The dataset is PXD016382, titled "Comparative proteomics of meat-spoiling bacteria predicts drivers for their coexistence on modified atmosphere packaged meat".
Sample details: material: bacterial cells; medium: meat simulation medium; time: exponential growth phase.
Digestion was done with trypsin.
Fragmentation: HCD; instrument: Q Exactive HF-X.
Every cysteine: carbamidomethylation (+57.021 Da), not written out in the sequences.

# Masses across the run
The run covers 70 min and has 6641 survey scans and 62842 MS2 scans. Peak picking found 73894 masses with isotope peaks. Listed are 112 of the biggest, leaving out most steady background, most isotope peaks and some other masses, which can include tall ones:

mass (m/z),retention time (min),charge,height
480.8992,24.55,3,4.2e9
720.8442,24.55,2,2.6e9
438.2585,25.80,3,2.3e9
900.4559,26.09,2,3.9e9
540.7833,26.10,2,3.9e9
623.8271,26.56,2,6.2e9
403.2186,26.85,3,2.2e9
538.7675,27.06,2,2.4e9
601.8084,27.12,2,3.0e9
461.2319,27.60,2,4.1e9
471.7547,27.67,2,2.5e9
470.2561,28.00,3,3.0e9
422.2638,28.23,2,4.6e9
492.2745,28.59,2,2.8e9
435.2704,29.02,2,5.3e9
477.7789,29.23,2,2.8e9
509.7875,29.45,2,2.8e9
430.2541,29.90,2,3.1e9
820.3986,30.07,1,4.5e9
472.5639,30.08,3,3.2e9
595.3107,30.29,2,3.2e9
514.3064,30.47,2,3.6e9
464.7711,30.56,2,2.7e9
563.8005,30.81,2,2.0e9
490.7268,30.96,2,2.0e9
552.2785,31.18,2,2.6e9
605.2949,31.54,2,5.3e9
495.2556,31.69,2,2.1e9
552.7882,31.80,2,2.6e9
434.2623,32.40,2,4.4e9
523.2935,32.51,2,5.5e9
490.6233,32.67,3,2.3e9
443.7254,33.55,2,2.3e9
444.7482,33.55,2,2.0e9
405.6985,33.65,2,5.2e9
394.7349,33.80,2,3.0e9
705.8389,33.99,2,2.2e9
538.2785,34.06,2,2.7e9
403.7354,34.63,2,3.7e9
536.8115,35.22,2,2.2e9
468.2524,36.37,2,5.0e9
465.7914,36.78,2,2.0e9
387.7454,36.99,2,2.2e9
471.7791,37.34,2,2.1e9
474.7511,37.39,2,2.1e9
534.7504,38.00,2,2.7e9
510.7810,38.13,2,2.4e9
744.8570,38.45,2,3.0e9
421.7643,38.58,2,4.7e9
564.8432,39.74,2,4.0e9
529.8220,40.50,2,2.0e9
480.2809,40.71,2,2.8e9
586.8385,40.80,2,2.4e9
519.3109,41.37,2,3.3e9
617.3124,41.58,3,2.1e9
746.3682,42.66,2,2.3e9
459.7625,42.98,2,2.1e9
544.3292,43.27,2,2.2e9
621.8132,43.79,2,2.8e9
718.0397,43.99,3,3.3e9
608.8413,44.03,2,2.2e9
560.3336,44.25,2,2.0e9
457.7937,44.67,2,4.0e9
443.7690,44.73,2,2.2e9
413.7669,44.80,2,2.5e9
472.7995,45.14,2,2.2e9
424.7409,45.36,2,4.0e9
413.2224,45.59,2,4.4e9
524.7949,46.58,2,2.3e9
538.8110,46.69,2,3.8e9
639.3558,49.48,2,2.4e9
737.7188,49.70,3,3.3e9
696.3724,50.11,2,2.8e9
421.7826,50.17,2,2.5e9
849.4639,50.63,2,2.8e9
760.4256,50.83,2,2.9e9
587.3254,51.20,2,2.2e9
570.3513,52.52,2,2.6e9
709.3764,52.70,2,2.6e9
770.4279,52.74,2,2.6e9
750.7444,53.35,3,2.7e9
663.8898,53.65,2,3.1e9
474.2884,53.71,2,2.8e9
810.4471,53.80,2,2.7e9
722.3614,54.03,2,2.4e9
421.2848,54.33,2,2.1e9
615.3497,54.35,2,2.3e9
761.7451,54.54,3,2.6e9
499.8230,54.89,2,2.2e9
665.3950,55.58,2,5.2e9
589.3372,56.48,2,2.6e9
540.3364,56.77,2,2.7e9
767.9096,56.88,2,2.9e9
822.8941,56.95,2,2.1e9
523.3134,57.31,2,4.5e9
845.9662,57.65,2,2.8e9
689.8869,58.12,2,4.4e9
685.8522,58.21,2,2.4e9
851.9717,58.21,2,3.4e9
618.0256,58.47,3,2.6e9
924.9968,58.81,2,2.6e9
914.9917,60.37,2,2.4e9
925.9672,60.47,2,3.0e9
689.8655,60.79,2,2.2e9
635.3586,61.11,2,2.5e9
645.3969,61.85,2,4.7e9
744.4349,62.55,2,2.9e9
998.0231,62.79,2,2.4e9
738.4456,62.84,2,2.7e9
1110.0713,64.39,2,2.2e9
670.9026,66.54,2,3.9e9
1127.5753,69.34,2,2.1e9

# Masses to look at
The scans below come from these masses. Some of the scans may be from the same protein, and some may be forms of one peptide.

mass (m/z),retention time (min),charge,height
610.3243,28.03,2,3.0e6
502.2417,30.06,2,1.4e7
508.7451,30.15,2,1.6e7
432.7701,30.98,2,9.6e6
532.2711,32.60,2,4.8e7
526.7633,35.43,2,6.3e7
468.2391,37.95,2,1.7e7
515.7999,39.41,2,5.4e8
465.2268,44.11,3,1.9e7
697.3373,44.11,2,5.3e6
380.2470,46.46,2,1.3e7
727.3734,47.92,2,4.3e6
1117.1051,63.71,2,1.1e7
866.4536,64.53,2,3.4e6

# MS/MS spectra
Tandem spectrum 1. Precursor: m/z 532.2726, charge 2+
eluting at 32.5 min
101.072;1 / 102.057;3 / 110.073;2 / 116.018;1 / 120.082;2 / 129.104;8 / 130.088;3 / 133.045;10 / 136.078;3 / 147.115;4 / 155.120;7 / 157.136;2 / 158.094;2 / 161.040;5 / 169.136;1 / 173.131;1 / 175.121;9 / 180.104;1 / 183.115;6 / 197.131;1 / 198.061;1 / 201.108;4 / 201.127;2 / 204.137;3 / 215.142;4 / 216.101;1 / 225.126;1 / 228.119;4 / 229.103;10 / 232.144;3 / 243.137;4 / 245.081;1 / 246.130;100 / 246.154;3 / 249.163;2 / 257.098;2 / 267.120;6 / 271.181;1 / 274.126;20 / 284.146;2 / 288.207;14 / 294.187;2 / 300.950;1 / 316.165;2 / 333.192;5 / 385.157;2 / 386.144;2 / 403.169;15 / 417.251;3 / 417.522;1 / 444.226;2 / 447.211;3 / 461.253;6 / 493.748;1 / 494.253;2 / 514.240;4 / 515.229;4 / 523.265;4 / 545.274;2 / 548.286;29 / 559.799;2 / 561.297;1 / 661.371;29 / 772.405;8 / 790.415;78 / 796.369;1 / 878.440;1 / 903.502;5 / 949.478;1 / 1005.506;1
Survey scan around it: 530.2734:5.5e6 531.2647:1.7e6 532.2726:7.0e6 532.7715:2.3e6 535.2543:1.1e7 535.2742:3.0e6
Peptide matches:
1) CIELSQSAR (prob. 99%)
Ions assigned: 246.130 = a_2, 790.415 = y_7, 548.286 = y_5, 661.371 = y_6, 274.126 = b_2, 403.169 = b_3, 133.045 = a_1, 175.121 = y_1, 772.405 = y_7-H2O, 183.115 = int LS-H2O, 461.253 = y_4, 903.502 = y_8, 333.192 = y_3, 523.265 = p-H2O²⁺, 243.137 = int IE, 215.142 = int IE-CO, 102.057 = imm(E), 385.157 = b_3-H2O, 158.094 = y_1-NH3, 316.165 = y_3-NH3, 444.226 = y_4-NH3, 201.127 = int LS, 216.101 = int SQ, 173.131 = int LS-CO, 225.126 = int IE-H2O, 101.072 = imm(Q)

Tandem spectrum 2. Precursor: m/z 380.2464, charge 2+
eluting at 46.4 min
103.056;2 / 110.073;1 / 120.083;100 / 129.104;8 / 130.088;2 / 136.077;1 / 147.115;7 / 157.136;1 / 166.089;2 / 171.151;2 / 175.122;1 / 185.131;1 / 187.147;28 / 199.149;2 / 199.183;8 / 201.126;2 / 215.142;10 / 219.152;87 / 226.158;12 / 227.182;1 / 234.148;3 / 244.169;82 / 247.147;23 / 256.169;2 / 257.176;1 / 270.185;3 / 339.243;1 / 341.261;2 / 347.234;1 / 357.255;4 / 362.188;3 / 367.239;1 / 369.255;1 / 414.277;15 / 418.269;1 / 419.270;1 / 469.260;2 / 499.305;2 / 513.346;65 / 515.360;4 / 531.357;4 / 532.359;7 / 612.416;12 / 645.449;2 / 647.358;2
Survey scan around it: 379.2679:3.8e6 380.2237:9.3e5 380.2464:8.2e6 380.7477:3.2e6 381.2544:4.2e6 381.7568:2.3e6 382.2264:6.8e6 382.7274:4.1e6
Peptide matches:
1) FVVGLPK (prob. 99%)
Ions assigned: 120.083 = imm(F), 219.152 = a_2, 244.169 = y_2, 513.346 = y_5, 247.147 = b_2, 414.277 = y_4, 612.416 = y_6, 226.158 = y_2-H2O, 129.104 = y_1-H2O, 147.115 = y_1, 357.255 = y_3, 270.185 = int VGL, 256.169 = int VVG, 130.088 = y_1-NH3, 257.176 = y_5²⁺, 339.243 = y_3-H2O, 367.239 = int VGLP, 369.255 = int VVGL

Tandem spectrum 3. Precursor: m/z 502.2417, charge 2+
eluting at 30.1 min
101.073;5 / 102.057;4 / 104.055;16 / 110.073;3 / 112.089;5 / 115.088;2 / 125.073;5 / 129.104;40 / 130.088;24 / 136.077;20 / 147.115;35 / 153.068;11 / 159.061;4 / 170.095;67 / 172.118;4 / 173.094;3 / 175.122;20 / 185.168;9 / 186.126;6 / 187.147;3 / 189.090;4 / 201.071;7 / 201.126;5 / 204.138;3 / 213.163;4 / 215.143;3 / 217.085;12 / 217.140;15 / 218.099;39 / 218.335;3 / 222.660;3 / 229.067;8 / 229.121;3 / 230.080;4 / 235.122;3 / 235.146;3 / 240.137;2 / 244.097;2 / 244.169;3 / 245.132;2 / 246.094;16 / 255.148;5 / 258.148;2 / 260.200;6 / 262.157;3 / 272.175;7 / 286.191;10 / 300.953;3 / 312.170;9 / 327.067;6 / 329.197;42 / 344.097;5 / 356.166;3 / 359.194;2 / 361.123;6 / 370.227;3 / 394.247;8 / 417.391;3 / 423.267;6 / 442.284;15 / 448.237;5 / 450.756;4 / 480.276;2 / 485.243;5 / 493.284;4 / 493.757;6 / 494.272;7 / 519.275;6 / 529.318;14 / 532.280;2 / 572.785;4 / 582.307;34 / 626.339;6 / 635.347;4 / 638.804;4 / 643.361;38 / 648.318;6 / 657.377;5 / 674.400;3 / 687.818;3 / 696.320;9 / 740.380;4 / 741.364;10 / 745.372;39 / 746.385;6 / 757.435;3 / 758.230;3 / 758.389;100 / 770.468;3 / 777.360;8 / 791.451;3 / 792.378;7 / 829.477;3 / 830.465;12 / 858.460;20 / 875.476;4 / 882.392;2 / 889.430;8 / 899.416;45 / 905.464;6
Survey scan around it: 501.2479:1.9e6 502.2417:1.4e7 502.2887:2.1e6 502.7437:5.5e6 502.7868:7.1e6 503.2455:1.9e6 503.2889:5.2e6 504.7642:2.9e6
Peptide matches:
1) NMDNSIGPR (prob. 99%)
Ions assigned: 758.389 = y_7, 329.197 = y_3, 218.099 = a_2, 643.361 = y_6, 175.122 = y_1, 246.094 = b_2, 104.055 = imm(M), 442.284 = y_4, 529.318 = y_5, 741.364 = y_7-NH3, 312.170 = y_3-NH3, 229.067 = b_2-NH3, 889.430 = y_8, 272.175 = y_2, 626.339 = y_6-NH3, 361.123 = b_3, 255.148 = y_2-NH3, 344.097 = b_3-NH3, 112.089 = imm(R-NH3), 740.380 = y_7-H2O, 240.137 = int SIG-H2O, 258.148 = int SIG

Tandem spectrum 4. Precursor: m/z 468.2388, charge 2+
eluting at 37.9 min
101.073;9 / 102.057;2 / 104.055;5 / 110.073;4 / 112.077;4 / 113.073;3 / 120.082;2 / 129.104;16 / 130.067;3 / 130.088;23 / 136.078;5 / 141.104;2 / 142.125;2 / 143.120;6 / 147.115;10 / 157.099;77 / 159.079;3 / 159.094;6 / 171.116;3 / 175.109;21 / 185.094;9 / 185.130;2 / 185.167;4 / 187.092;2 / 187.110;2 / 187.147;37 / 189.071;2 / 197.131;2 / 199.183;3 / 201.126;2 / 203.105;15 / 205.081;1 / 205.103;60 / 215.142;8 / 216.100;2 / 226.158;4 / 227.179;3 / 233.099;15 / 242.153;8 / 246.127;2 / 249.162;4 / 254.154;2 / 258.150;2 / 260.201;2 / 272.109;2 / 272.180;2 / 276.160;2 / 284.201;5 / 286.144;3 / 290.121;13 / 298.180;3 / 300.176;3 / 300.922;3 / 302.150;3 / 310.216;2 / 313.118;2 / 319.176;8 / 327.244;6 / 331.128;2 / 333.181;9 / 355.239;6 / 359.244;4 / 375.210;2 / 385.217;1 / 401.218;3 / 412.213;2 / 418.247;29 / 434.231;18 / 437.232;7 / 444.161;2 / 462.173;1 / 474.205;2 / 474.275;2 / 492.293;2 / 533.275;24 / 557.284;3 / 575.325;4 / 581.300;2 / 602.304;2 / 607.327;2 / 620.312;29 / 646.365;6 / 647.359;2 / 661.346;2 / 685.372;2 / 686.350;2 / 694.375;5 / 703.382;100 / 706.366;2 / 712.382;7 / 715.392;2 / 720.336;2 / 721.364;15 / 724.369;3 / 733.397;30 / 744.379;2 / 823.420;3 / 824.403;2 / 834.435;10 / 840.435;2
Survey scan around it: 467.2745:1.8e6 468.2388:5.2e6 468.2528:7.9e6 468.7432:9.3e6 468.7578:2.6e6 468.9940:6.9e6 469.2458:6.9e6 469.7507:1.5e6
Peptide matches:
1) TMGLDVGSR (prob. 99%)
Ions assigned: 703.382 = y_7, 205.103 = a_2, 418.247 = y_4, 533.275 = y_5, 233.099 = b_2, 290.121 = b_3, 319.176 = y_3, 646.365 = y_6, 104.055 = imm(M), 286.144 = int GLD, 302.150 = y_3-NH3, 401.218 = y_4-NH3, 686.350 = y_7-NH3, 685.372 = y_7-H2O, 272.109 = b_3-H2O
Another precursor seems to contribute: TTIWTGEK, 2+, precursor 468.25. Ions: 147.115 = y_1, 203.105 = b_2, 276.160 = y_2, 333.181 = y_3, 434.231 = y_4, 620.312 = y_5, 733.397 = y_6

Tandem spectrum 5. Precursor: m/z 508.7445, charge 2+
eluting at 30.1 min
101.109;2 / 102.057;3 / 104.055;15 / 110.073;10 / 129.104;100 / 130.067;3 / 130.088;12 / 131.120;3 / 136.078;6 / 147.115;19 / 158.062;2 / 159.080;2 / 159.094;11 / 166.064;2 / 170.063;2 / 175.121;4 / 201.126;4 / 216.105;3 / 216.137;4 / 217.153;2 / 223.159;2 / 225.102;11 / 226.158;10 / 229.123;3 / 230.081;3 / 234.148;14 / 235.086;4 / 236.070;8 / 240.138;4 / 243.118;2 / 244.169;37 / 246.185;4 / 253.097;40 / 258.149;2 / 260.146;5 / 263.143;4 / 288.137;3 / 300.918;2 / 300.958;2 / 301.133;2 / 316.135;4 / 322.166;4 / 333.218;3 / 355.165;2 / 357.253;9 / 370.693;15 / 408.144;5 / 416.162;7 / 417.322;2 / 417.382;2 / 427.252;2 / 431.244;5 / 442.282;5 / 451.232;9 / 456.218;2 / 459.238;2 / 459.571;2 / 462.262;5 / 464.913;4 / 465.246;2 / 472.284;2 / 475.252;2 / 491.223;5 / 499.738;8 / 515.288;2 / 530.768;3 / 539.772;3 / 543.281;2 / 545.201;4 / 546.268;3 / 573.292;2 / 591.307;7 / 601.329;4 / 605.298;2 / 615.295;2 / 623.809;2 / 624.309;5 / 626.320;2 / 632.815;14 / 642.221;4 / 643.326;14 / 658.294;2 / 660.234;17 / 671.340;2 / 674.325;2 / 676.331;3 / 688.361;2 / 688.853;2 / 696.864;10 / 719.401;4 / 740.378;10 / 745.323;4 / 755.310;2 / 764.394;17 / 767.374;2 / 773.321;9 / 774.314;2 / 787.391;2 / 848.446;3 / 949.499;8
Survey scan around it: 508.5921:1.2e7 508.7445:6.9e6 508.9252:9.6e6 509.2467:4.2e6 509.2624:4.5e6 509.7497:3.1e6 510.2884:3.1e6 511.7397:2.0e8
Peptide matches:
1) DHYEDLPK (prob. 99%)
Ions assigned: 129.104 = y_1-H2O, 253.097 = b_2, 244.169 = y_2, 147.115 = y_1, 764.394 = y_6, 660.234 = b_5, 130.088 = y_1-NH3, 225.102 = a_2, 226.158 = y_2-H2O, 110.073 = imm(H), 451.232 = y_7²⁺, 773.321 = b_6, 357.253 = y_3, 499.738 = p-H2O²⁺, 416.162 = b_3, 136.078 = imm(Y), 408.144 = int YED, 642.221 = b_5-H2O, 601.329 = y_5, 235.086 = b_2-H2O, 545.201 = b_4, 745.323 = a_6, 102.057 = imm(E), 472.284 = y_4, 101.109 = imm(K), 755.310 = b_6-H2O

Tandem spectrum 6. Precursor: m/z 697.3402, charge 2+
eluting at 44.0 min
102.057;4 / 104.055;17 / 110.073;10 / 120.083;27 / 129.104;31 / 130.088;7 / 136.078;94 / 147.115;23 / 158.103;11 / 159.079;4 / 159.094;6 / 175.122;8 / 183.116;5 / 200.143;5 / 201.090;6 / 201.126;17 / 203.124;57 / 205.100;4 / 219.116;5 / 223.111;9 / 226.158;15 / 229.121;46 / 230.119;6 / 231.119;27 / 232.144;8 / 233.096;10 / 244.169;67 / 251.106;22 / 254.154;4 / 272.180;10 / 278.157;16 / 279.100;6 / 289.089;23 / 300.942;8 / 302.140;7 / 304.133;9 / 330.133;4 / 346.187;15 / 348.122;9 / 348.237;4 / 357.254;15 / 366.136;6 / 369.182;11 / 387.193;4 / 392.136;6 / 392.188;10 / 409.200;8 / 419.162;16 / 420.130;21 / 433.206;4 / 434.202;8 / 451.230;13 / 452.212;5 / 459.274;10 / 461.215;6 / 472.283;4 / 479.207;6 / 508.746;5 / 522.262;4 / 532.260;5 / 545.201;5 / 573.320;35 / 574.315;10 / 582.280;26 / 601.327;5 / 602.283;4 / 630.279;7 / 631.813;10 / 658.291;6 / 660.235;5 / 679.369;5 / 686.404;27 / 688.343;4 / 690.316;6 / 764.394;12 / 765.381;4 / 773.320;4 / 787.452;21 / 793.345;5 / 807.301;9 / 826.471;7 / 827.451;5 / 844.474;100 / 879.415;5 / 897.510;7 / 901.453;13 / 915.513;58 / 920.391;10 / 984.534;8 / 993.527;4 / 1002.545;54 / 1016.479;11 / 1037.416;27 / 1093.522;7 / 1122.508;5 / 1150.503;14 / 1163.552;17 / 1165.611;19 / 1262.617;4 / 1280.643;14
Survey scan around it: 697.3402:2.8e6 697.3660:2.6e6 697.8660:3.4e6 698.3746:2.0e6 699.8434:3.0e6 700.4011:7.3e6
Relative to scan 5, this peptide measures about 377.19 Da heavier. Shared peaks include that scan's y_1, y_2, y_3, y_4, y_5, y_6 and y_7²⁺. Shifted by that mass: scan 5's b_2 to 630.279 (b_5 here), b_3 to 793.345 (b_6 here), b_5 to 1037.416 (b_8 here), b_6 to 1150.503 (b_9 here).
Peptide matches:
1) MVFDHYEDLPK (prob. 99%)
Ions assigned: 136.078 = imm(Y), 244.169 = y_2, 203.124 = a_2, 129.104 = y_1-H2O, 231.119 = b_2, 1037.416 = b_8, 120.083 = imm(F), 582.280 = y_9²⁺, 147.115 = y_1, 104.055 = imm(M), 1163.552 = y_9, 357.254 = y_3, 226.158 = y_2-H2O, 1150.503 = b_9, 451.230 = y_7²⁺, 901.453 = y_7, 764.394 = y_6, 1016.479 = y_8, 631.813 = y_10²⁺, 110.073 = imm(H), 630.279 = b_5, 130.088 = y_1-NH3, 793.345 = b_6, 601.327 = y_5, 1122.508 = a_9, 508.746 = y_8²⁺, 602.283 = a_5, 1262.617 = y_10, 102.057 = imm(E), 472.283 = y_4

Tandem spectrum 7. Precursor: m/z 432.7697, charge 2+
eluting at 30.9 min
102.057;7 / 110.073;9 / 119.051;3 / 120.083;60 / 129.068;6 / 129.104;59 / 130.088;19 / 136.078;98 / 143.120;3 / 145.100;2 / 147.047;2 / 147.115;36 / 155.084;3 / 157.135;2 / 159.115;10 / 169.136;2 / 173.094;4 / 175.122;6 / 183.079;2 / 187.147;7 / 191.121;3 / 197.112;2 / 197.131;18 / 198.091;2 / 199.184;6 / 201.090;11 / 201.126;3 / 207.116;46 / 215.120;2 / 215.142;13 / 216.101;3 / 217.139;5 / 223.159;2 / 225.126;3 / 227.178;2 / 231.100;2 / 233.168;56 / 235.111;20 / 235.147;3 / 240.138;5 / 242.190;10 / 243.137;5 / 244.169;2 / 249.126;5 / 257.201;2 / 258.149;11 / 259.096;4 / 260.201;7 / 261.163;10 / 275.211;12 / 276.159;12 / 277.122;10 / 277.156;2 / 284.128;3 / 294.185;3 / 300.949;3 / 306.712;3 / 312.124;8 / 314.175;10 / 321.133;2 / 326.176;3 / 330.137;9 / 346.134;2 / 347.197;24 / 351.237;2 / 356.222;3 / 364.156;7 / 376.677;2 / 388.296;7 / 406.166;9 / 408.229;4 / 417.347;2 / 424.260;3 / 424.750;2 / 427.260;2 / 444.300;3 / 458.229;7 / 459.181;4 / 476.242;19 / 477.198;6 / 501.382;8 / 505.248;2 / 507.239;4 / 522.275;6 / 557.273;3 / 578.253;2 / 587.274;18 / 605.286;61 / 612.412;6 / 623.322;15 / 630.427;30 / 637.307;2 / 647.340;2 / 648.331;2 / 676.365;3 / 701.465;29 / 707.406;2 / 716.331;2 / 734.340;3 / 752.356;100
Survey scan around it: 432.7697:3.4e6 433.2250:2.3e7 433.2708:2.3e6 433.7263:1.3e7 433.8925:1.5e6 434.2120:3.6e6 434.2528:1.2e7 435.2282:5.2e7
Peptide matches:
1) YAELLKK (prob. 98%)
Ions assigned: 136.078 = imm(Y), 129.104 = y_1-H2O, 207.116 = a_2, 147.115 = y_1, 630.427 = y_5, 701.465 = y_6, 235.111 = b_2, 130.088 = y_1-NH3, 275.211 = y_2, 314.175 = int AEL, 501.382 = y_4, 364.156 = b_3, 102.057 = imm(E), 388.296 = y_3, 612.412 = y_5-H2O, 356.222 = int ELL, 306.712 = y_5-H2O²⁺, 257.201 = y_2-H2O, 427.260 = int AELL, 351.237 = y_6²⁺

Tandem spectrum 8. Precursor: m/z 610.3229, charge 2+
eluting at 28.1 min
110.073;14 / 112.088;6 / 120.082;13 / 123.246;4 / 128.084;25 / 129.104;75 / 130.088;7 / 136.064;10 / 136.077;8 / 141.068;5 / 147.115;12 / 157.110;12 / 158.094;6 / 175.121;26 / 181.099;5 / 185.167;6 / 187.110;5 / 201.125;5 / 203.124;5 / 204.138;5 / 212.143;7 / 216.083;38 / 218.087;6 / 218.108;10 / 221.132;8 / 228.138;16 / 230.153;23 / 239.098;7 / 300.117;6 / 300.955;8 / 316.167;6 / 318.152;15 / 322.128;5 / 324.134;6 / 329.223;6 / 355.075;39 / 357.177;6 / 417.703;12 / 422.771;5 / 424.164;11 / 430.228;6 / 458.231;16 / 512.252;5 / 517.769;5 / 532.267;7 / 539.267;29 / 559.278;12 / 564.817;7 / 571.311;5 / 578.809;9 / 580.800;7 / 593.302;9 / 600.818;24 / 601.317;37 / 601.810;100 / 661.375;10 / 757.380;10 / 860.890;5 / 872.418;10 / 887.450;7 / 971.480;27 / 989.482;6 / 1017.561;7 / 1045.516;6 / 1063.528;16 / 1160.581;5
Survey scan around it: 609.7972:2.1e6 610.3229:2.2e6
Compared with scan 1, this peptide measures about 156.10 Da heavier. Shared peaks include that scan's y_1 and y_6. Shifted by that mass: that scan's b_2 to 430.228 (b_3 here), b_3 to 559.278 (b_4 here).
Peptide matches:
1) RCIELSQSAR (prob. 98%)
Ions assigned: 601.810 = p-NH3²⁺, 601.317 = p-H2O²⁺, 175.121 = y_1, 458.231 = int ELSQ, 1063.528 = y_9, 559.278 = b_4, 157.110 = y_1-H2O, 661.375 = y_6, 532.267 = y_9²⁺, 887.450 = b_7, 1045.516 = b_9, 300.117 = b_2-NH3, 316.167 = y_3-NH3, 158.094 = y_1-NH3, 430.228 = b_3, 112.088 = imm(R-NH3)

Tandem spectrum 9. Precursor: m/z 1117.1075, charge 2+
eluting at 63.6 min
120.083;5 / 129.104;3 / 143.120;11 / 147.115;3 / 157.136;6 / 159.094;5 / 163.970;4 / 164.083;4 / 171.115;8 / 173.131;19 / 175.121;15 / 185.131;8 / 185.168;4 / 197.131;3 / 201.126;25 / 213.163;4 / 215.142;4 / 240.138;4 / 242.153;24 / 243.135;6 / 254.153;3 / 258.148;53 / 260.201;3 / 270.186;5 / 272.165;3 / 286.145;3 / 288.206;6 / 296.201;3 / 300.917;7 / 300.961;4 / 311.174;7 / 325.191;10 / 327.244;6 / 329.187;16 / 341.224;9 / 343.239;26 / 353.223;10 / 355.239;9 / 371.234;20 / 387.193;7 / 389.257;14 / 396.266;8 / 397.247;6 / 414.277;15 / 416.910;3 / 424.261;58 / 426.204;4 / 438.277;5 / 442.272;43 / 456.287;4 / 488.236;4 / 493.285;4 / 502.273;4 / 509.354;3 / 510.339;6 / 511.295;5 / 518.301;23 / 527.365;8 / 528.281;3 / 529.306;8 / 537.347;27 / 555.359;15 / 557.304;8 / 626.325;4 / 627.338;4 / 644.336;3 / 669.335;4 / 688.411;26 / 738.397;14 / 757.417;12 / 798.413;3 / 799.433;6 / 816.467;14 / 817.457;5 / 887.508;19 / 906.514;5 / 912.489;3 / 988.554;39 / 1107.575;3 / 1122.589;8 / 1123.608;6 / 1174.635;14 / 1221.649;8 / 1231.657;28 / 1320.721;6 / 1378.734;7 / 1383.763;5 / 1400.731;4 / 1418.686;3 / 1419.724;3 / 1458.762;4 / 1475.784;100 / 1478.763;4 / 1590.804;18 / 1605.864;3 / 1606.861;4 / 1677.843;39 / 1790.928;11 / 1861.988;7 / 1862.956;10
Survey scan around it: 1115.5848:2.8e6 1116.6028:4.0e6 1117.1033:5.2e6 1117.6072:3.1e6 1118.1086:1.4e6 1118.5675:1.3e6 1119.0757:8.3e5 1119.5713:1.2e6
Peptide matches:
1) TVGIAISDPFGWTAQGIETIR with an M+1 precursor (prob. 99%)
Ions assigned: 1475.784 = y_13, 424.261 = b_5-H2O, 258.148 = b_3, 442.272 = b_5, 1677.843 = y_15, 988.554 = y_9, 1231.657 = y_11, 537.347 = b_6-H2O, 688.411 = y_6, 343.239 = a_4, 201.126 = b_2, 242.153 = int GIA, 518.301 = y_4, 371.234 = b_4, 887.508 = y_8, 173.131 = a_2, 1590.804 = y_14, 414.277 = a_5, 175.121 = y_1, 555.359 = b_6, 738.397 = y_13²⁺, 389.257 = y_3, 1174.635 = y_10, 816.467 = y_7, 757.417 = b_8, 143.120 = int GI-CO, 1790.928 = y_16, 353.223 = b_4-H2O, 355.239 = int GIAI, 341.224 = int VGIA, 171.115 = int GI, 185.131 = int IA, 527.365 = a_6, 1378.734 = y_12, 387.193 = int AISD, 288.206 = y_2, 243.135 = int IE, 799.433 = y_7-NH3, 157.136 = int IA-CO, 270.186 = int VGI, 120.083 = imm(F), 159.094 = imm(W), 215.142 = int TI, 240.138 = b_3-H2O, 488.236 = int PFGW, 1458.762 = y_13-NH3, 254.153 = int AIS-H2O, 197.131 = int TI-H2O, 272.165 = int AIS

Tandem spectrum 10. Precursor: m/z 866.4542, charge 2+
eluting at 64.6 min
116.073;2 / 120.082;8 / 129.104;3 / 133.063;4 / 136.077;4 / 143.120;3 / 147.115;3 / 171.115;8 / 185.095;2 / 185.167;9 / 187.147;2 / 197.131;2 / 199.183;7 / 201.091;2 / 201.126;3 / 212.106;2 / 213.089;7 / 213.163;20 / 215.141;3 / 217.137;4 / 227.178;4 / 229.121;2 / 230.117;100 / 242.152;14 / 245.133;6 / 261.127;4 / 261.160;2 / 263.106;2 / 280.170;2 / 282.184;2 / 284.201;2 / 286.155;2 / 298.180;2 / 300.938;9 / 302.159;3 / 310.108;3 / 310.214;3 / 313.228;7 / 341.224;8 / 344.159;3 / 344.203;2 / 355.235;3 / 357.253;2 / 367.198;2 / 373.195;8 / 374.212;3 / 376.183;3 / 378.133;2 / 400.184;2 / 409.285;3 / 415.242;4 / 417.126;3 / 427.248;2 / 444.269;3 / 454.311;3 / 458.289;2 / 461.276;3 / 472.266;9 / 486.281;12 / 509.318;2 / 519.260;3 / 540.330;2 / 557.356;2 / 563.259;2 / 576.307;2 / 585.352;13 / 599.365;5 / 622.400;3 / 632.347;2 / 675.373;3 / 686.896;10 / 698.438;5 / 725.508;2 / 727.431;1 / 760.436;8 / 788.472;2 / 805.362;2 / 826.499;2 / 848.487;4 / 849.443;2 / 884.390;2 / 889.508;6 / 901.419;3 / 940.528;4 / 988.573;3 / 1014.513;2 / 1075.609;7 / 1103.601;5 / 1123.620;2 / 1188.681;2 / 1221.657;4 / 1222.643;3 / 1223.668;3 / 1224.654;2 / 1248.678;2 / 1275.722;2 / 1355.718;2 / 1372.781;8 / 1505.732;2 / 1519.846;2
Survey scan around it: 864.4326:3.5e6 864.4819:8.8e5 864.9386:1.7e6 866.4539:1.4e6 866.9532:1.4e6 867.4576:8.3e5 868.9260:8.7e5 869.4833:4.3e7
Peptide matches:
1) VAAVMILQNYLDGNPN (prob. 99%)
Ions assigned: 230.117 = y_2, 242.152 = b_3, 585.352 = b_6, 486.281 = int MILQ, 472.266 = b_5, 341.224 = b_4, 373.195 = int AAVM, 171.115 = b_2, 213.089 = y_2-NH3, 313.228 = a_4, 698.438 = b_7, 1103.601 = b_10, 133.063 = y_1, 415.242 = int AVMI, 136.077 = imm(Y), 143.120 = a_2, 302.159 = int AVM, 344.159 = y_3, 444.269 = a_5, 519.260 = int LQNY, 212.106 = y_2-H2O, 826.499 = b_8, 557.356 = a_6, 344.203 = int VMI
Another precursor seems to contribute: IVFPSLSVTIVDSLNK, 2+, precursor 866.51. Ions: 147.115 = y_1, 213.163 = b_2, 261.160 = y_2, 461.276 = y_4, 576.307 = y_5, 675.373 = y_6, 889.508 = y_8, 1075.609 = y_10, 1372.781 = y_13

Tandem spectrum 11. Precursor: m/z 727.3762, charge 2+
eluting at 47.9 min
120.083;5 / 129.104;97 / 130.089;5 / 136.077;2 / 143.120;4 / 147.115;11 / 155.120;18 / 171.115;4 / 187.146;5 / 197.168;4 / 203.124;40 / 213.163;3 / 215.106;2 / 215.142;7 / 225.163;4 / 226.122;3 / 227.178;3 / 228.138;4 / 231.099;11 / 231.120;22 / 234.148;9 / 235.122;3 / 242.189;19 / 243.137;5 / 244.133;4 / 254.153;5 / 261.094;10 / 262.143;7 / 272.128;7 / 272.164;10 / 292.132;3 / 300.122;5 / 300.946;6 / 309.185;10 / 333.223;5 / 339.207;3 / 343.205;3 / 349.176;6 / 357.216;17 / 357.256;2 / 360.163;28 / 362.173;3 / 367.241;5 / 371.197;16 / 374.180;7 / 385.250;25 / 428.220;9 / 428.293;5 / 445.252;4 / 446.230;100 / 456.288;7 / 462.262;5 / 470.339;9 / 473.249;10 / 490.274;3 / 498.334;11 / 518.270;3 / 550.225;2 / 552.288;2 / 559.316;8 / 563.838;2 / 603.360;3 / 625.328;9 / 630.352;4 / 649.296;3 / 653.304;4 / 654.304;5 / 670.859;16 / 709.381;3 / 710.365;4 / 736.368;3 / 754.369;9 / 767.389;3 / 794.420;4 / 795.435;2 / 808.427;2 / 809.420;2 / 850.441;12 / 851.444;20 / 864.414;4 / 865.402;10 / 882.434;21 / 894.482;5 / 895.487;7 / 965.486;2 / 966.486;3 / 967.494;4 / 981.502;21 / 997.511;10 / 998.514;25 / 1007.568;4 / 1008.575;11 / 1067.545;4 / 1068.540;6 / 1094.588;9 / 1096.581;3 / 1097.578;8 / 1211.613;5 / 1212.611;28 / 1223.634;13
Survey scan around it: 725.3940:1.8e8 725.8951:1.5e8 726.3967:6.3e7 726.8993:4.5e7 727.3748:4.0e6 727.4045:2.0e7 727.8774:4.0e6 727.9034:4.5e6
Peptide matches:
1) VMELVQEYEVSK (prob. 99%)
Ions assigned: 129.104 = y_1-H2O, 203.124 = a_2, 360.163 = b_3, 231.120 = b_2, 882.434 = y_7, 981.502 = y_8, 1223.634 = y_10, 147.115 = y_1, 473.249 = b_4, 865.402 = y_7-NH3, 234.148 = y_2, 754.369 = y_6, 1094.588 = y_9, 625.328 = y_5, 374.180 = int MEL, 462.262 = y_4, 130.089 = y_1-NH3, 445.252 = a_4, 864.414 = y_7-H2O, 736.368 = y_6-H2O, 550.225 = int QEYE, 136.077 = imm(Y)

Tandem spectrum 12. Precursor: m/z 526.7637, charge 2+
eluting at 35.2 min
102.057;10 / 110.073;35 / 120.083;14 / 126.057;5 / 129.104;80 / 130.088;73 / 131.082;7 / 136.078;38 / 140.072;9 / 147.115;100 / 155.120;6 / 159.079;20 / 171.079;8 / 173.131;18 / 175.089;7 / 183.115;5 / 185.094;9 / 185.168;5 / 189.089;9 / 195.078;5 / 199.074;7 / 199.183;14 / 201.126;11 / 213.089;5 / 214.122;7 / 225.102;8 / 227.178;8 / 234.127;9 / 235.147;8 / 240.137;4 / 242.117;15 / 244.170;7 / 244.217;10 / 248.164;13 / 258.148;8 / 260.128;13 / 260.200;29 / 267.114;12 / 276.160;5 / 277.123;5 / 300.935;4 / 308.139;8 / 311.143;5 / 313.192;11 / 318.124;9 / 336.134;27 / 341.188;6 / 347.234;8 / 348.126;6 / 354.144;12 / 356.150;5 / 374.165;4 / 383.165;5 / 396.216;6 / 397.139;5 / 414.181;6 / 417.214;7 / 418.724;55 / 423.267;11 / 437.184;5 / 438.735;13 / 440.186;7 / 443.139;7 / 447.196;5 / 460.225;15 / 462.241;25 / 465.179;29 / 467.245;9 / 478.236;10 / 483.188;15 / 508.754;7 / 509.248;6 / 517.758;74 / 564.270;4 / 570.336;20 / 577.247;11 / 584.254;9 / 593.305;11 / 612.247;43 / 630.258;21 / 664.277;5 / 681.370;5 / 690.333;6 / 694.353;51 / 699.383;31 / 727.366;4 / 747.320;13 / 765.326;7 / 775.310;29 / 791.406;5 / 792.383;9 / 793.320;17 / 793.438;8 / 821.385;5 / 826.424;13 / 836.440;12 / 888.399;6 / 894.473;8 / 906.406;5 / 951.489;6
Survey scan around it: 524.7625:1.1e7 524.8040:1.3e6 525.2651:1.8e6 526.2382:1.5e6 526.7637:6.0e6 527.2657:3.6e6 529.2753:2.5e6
Peptide matches:
1) ESHEFYLK (prob. 99%)
Ions assigned: 147.115 = y_1, 129.104 = y_1-H2O, 517.758 = p-H2O²⁺, 130.088 = y_1-NH3, 418.724 = y_6²⁺, 612.247 = b_5-H2O, 136.078 = imm(Y), 110.073 = imm(H), 699.383 = y_5, 260.200 = y_2, 465.179 = b_4-H2O, 775.310 = b_6-H2O, 336.134 = b_3-H2O, 462.241 = y_7²⁺, 630.258 = b_5, 570.336 = y_4, 793.320 = b_6, 483.188 = b_4, 120.083 = imm(F), 267.114 = int HE, 354.144 = b_3, 836.440 = y_6, 423.267 = y_3, 577.247 = int HEFY, 102.057 = a_1, 189.089 = a_2, 225.102 = int SH, 199.074 = b_2-H2O, 440.186 = int EFY, 765.326 = a_6, 414.181 = int HEF, 888.399 = b_7-H2O, 341.188 = y_5-H2O²⁺, 277.123 = int EF, 311.143 = int FY, 906.406 = b_7, 681.370 = y_5-H2O
Another precursor seems to contribute: TGTVTMDVTK, 2+, precursor 526.78. Ions: 159.079 = b_2, 248.164 = y_2, 260.128 = b_3, 347.234 = y_3, 593.305 = y_5, 694.353 = y_6, 894.473 = y_8, 951.489 = y_9

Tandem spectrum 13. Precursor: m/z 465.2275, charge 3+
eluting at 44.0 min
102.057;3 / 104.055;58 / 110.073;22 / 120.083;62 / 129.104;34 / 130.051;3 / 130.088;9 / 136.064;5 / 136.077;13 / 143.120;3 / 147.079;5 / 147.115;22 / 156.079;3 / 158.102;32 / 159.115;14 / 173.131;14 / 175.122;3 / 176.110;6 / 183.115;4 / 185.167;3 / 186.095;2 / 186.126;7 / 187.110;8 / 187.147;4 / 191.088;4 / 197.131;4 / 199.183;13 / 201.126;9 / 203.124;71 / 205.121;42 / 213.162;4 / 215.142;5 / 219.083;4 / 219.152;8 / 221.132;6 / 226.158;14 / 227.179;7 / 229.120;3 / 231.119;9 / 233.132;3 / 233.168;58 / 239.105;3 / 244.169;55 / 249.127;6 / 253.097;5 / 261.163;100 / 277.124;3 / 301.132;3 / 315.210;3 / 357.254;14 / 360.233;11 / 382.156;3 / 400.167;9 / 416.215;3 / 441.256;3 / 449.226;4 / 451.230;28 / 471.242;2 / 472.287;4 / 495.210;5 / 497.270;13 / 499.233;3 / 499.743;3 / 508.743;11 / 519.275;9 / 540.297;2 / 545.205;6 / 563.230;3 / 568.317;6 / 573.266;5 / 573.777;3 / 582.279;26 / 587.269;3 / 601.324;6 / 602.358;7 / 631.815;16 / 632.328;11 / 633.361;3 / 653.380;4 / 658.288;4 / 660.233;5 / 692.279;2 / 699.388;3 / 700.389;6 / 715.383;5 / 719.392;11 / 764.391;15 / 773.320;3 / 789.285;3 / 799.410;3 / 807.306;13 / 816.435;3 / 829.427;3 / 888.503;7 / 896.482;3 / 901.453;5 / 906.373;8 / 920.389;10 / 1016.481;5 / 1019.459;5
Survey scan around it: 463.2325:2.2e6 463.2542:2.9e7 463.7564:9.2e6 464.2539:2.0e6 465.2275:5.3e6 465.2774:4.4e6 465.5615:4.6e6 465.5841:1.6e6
The same neutral mass as scan 6, at another charge and at about the same time. Shared peaks include that scan's y_5, y_6, y_7, y_7²⁺, y_8, y_8²⁺, y_9²⁺ and y_10²⁺.
Peptide matches:
1) MVFDHYEDLPK (prob. 99%)
Ions assigned: 203.124 = a_2, 120.083 = imm(F), 104.055 = imm(M), 244.169 = y_2, 129.104 = y_1-H2O, 451.230 = y_7²⁺, 582.279 = y_9²⁺, 110.073 = imm(H), 147.115 = y_1, 631.815 = y_10²⁺, 764.391 = y_6, 226.158 = y_2-H2O, 357.254 = y_3, 136.077 = imm(Y), 508.743 = y_8²⁺, 201.126 = int DL-CO, 231.119 = b_2, 130.088 = y_1-NH3, 400.167 = int FDH, 601.324 = y_5, 545.205 = int DHYE, 901.453 = y_7, 253.097 = int DH, 1016.481 = y_8, 472.287 = y_4, 229.120 = int DL, 102.057 = imm(E), 301.132 = int HY, 563.230 = int FDHY, 499.233 = int VFDH, 499.743 = y_8-H2O²⁺

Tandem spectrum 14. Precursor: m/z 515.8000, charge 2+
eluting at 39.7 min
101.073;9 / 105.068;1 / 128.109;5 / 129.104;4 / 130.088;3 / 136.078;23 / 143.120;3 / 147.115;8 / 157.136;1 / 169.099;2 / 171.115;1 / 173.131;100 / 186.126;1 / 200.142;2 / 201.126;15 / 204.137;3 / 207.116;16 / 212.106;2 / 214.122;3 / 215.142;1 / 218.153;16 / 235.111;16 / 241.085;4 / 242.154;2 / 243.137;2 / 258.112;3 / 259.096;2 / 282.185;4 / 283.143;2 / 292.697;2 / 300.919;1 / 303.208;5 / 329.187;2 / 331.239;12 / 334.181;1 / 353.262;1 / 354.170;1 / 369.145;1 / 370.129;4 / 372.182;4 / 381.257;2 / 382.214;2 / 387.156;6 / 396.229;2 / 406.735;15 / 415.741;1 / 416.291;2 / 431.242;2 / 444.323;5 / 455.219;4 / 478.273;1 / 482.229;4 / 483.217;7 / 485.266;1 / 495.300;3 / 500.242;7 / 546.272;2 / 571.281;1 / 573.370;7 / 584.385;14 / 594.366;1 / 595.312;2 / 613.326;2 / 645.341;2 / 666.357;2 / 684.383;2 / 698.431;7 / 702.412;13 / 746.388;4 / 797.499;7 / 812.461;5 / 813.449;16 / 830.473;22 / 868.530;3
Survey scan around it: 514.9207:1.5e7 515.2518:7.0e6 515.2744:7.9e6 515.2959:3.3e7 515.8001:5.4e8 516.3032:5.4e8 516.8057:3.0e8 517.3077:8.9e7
Peptide matches:
1) SIQEEIIAK (prob. 99%)
Ions assigned: 173.131 = a_2, 830.473 = y_7, 218.153 = y_2, 813.449 = b_7, 406.735 = y_7-H2O²⁺, 201.126 = b_2, 702.412 = y_6, 331.239 = y_3, 101.073 = imm(Q), 147.115 = y_1, 500.242 = int IQEE, 573.370 = y_5, 387.156 = int QEE, 812.461 = y_7-H2O, 444.323 = y_4, 129.104 = y_1-H2O, 372.182 = int EEI, 241.085 = int EE-H2O, 258.112 = int QE, 130.088 = y_1-NH3, 329.187 = b_3, 200.142 = y_2-H2O, 243.137 = int EI, 259.096 = int EE, 242.154 = int IQ, 354.170 = int EEI-H2O, 369.145 = int QEE-H2O, 215.142 = int EI-CO, 415.741 = y_7²⁺, 485.266 = int EEII
Another precursor seems to contribute: GLITVDAQGR, 2+, precursor 515.30. Ions: 171.115 = b_2, 431.242 = y_4, 546.272 = y_5, 645.341 = y_6, 746.388 = y_7

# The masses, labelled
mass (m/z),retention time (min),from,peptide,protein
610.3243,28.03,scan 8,RCIELSQSAR,Nucleoside deaminase (A0AAW9JNT4)
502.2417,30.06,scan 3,NMDNSIGPR,ruvX
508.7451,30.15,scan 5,DHYEDLPK,fusA
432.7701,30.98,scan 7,YAELLKK,ruvX
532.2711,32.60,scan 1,CIELSQSAR,Nucleoside deaminase (A0AAW9JNT4)
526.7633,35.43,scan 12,ESHEFYLK,Nucleoside deaminase (A0AAW9JNT4)
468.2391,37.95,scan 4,TMGLDVGSR,ruvX
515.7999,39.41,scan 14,SIQEEIIAK,fusA
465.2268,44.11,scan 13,MVFDHYEDLPK,fusA
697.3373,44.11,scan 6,MVFDHYEDLPK,fusA
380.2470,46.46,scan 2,FVVGLPK,ruvX
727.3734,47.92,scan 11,VMELVQEYEVSK,ruvX
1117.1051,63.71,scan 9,TVGIAISDPFGWTAQGIETIR with an M+1 precursor,ruvX
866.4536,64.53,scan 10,VAAVMILQNYLDGNPN,ruvX

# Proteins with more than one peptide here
- Scans 1, 8 and 12: 3 peptides of Nucleoside deaminase (RAK27_05565, A0AAW9JNT4). These scans cover residues 7-24 of its 163 residues.
- Scans 2, 3, 4, 7, 9, 10 and 11: 7 peptides of Putative pre-16S rRNA nuclease (ruvX, A0AAW9K9L0). These scans cover residues 3-32, 45-72, 79-85 and 125-140 of its 140 residues.
- Scans 5, 6, 13 and 14: 3 peptides of Elongation factor G (fusA, A0AAW9K0S9). These scans cover residues 670-689 of its 694 residues.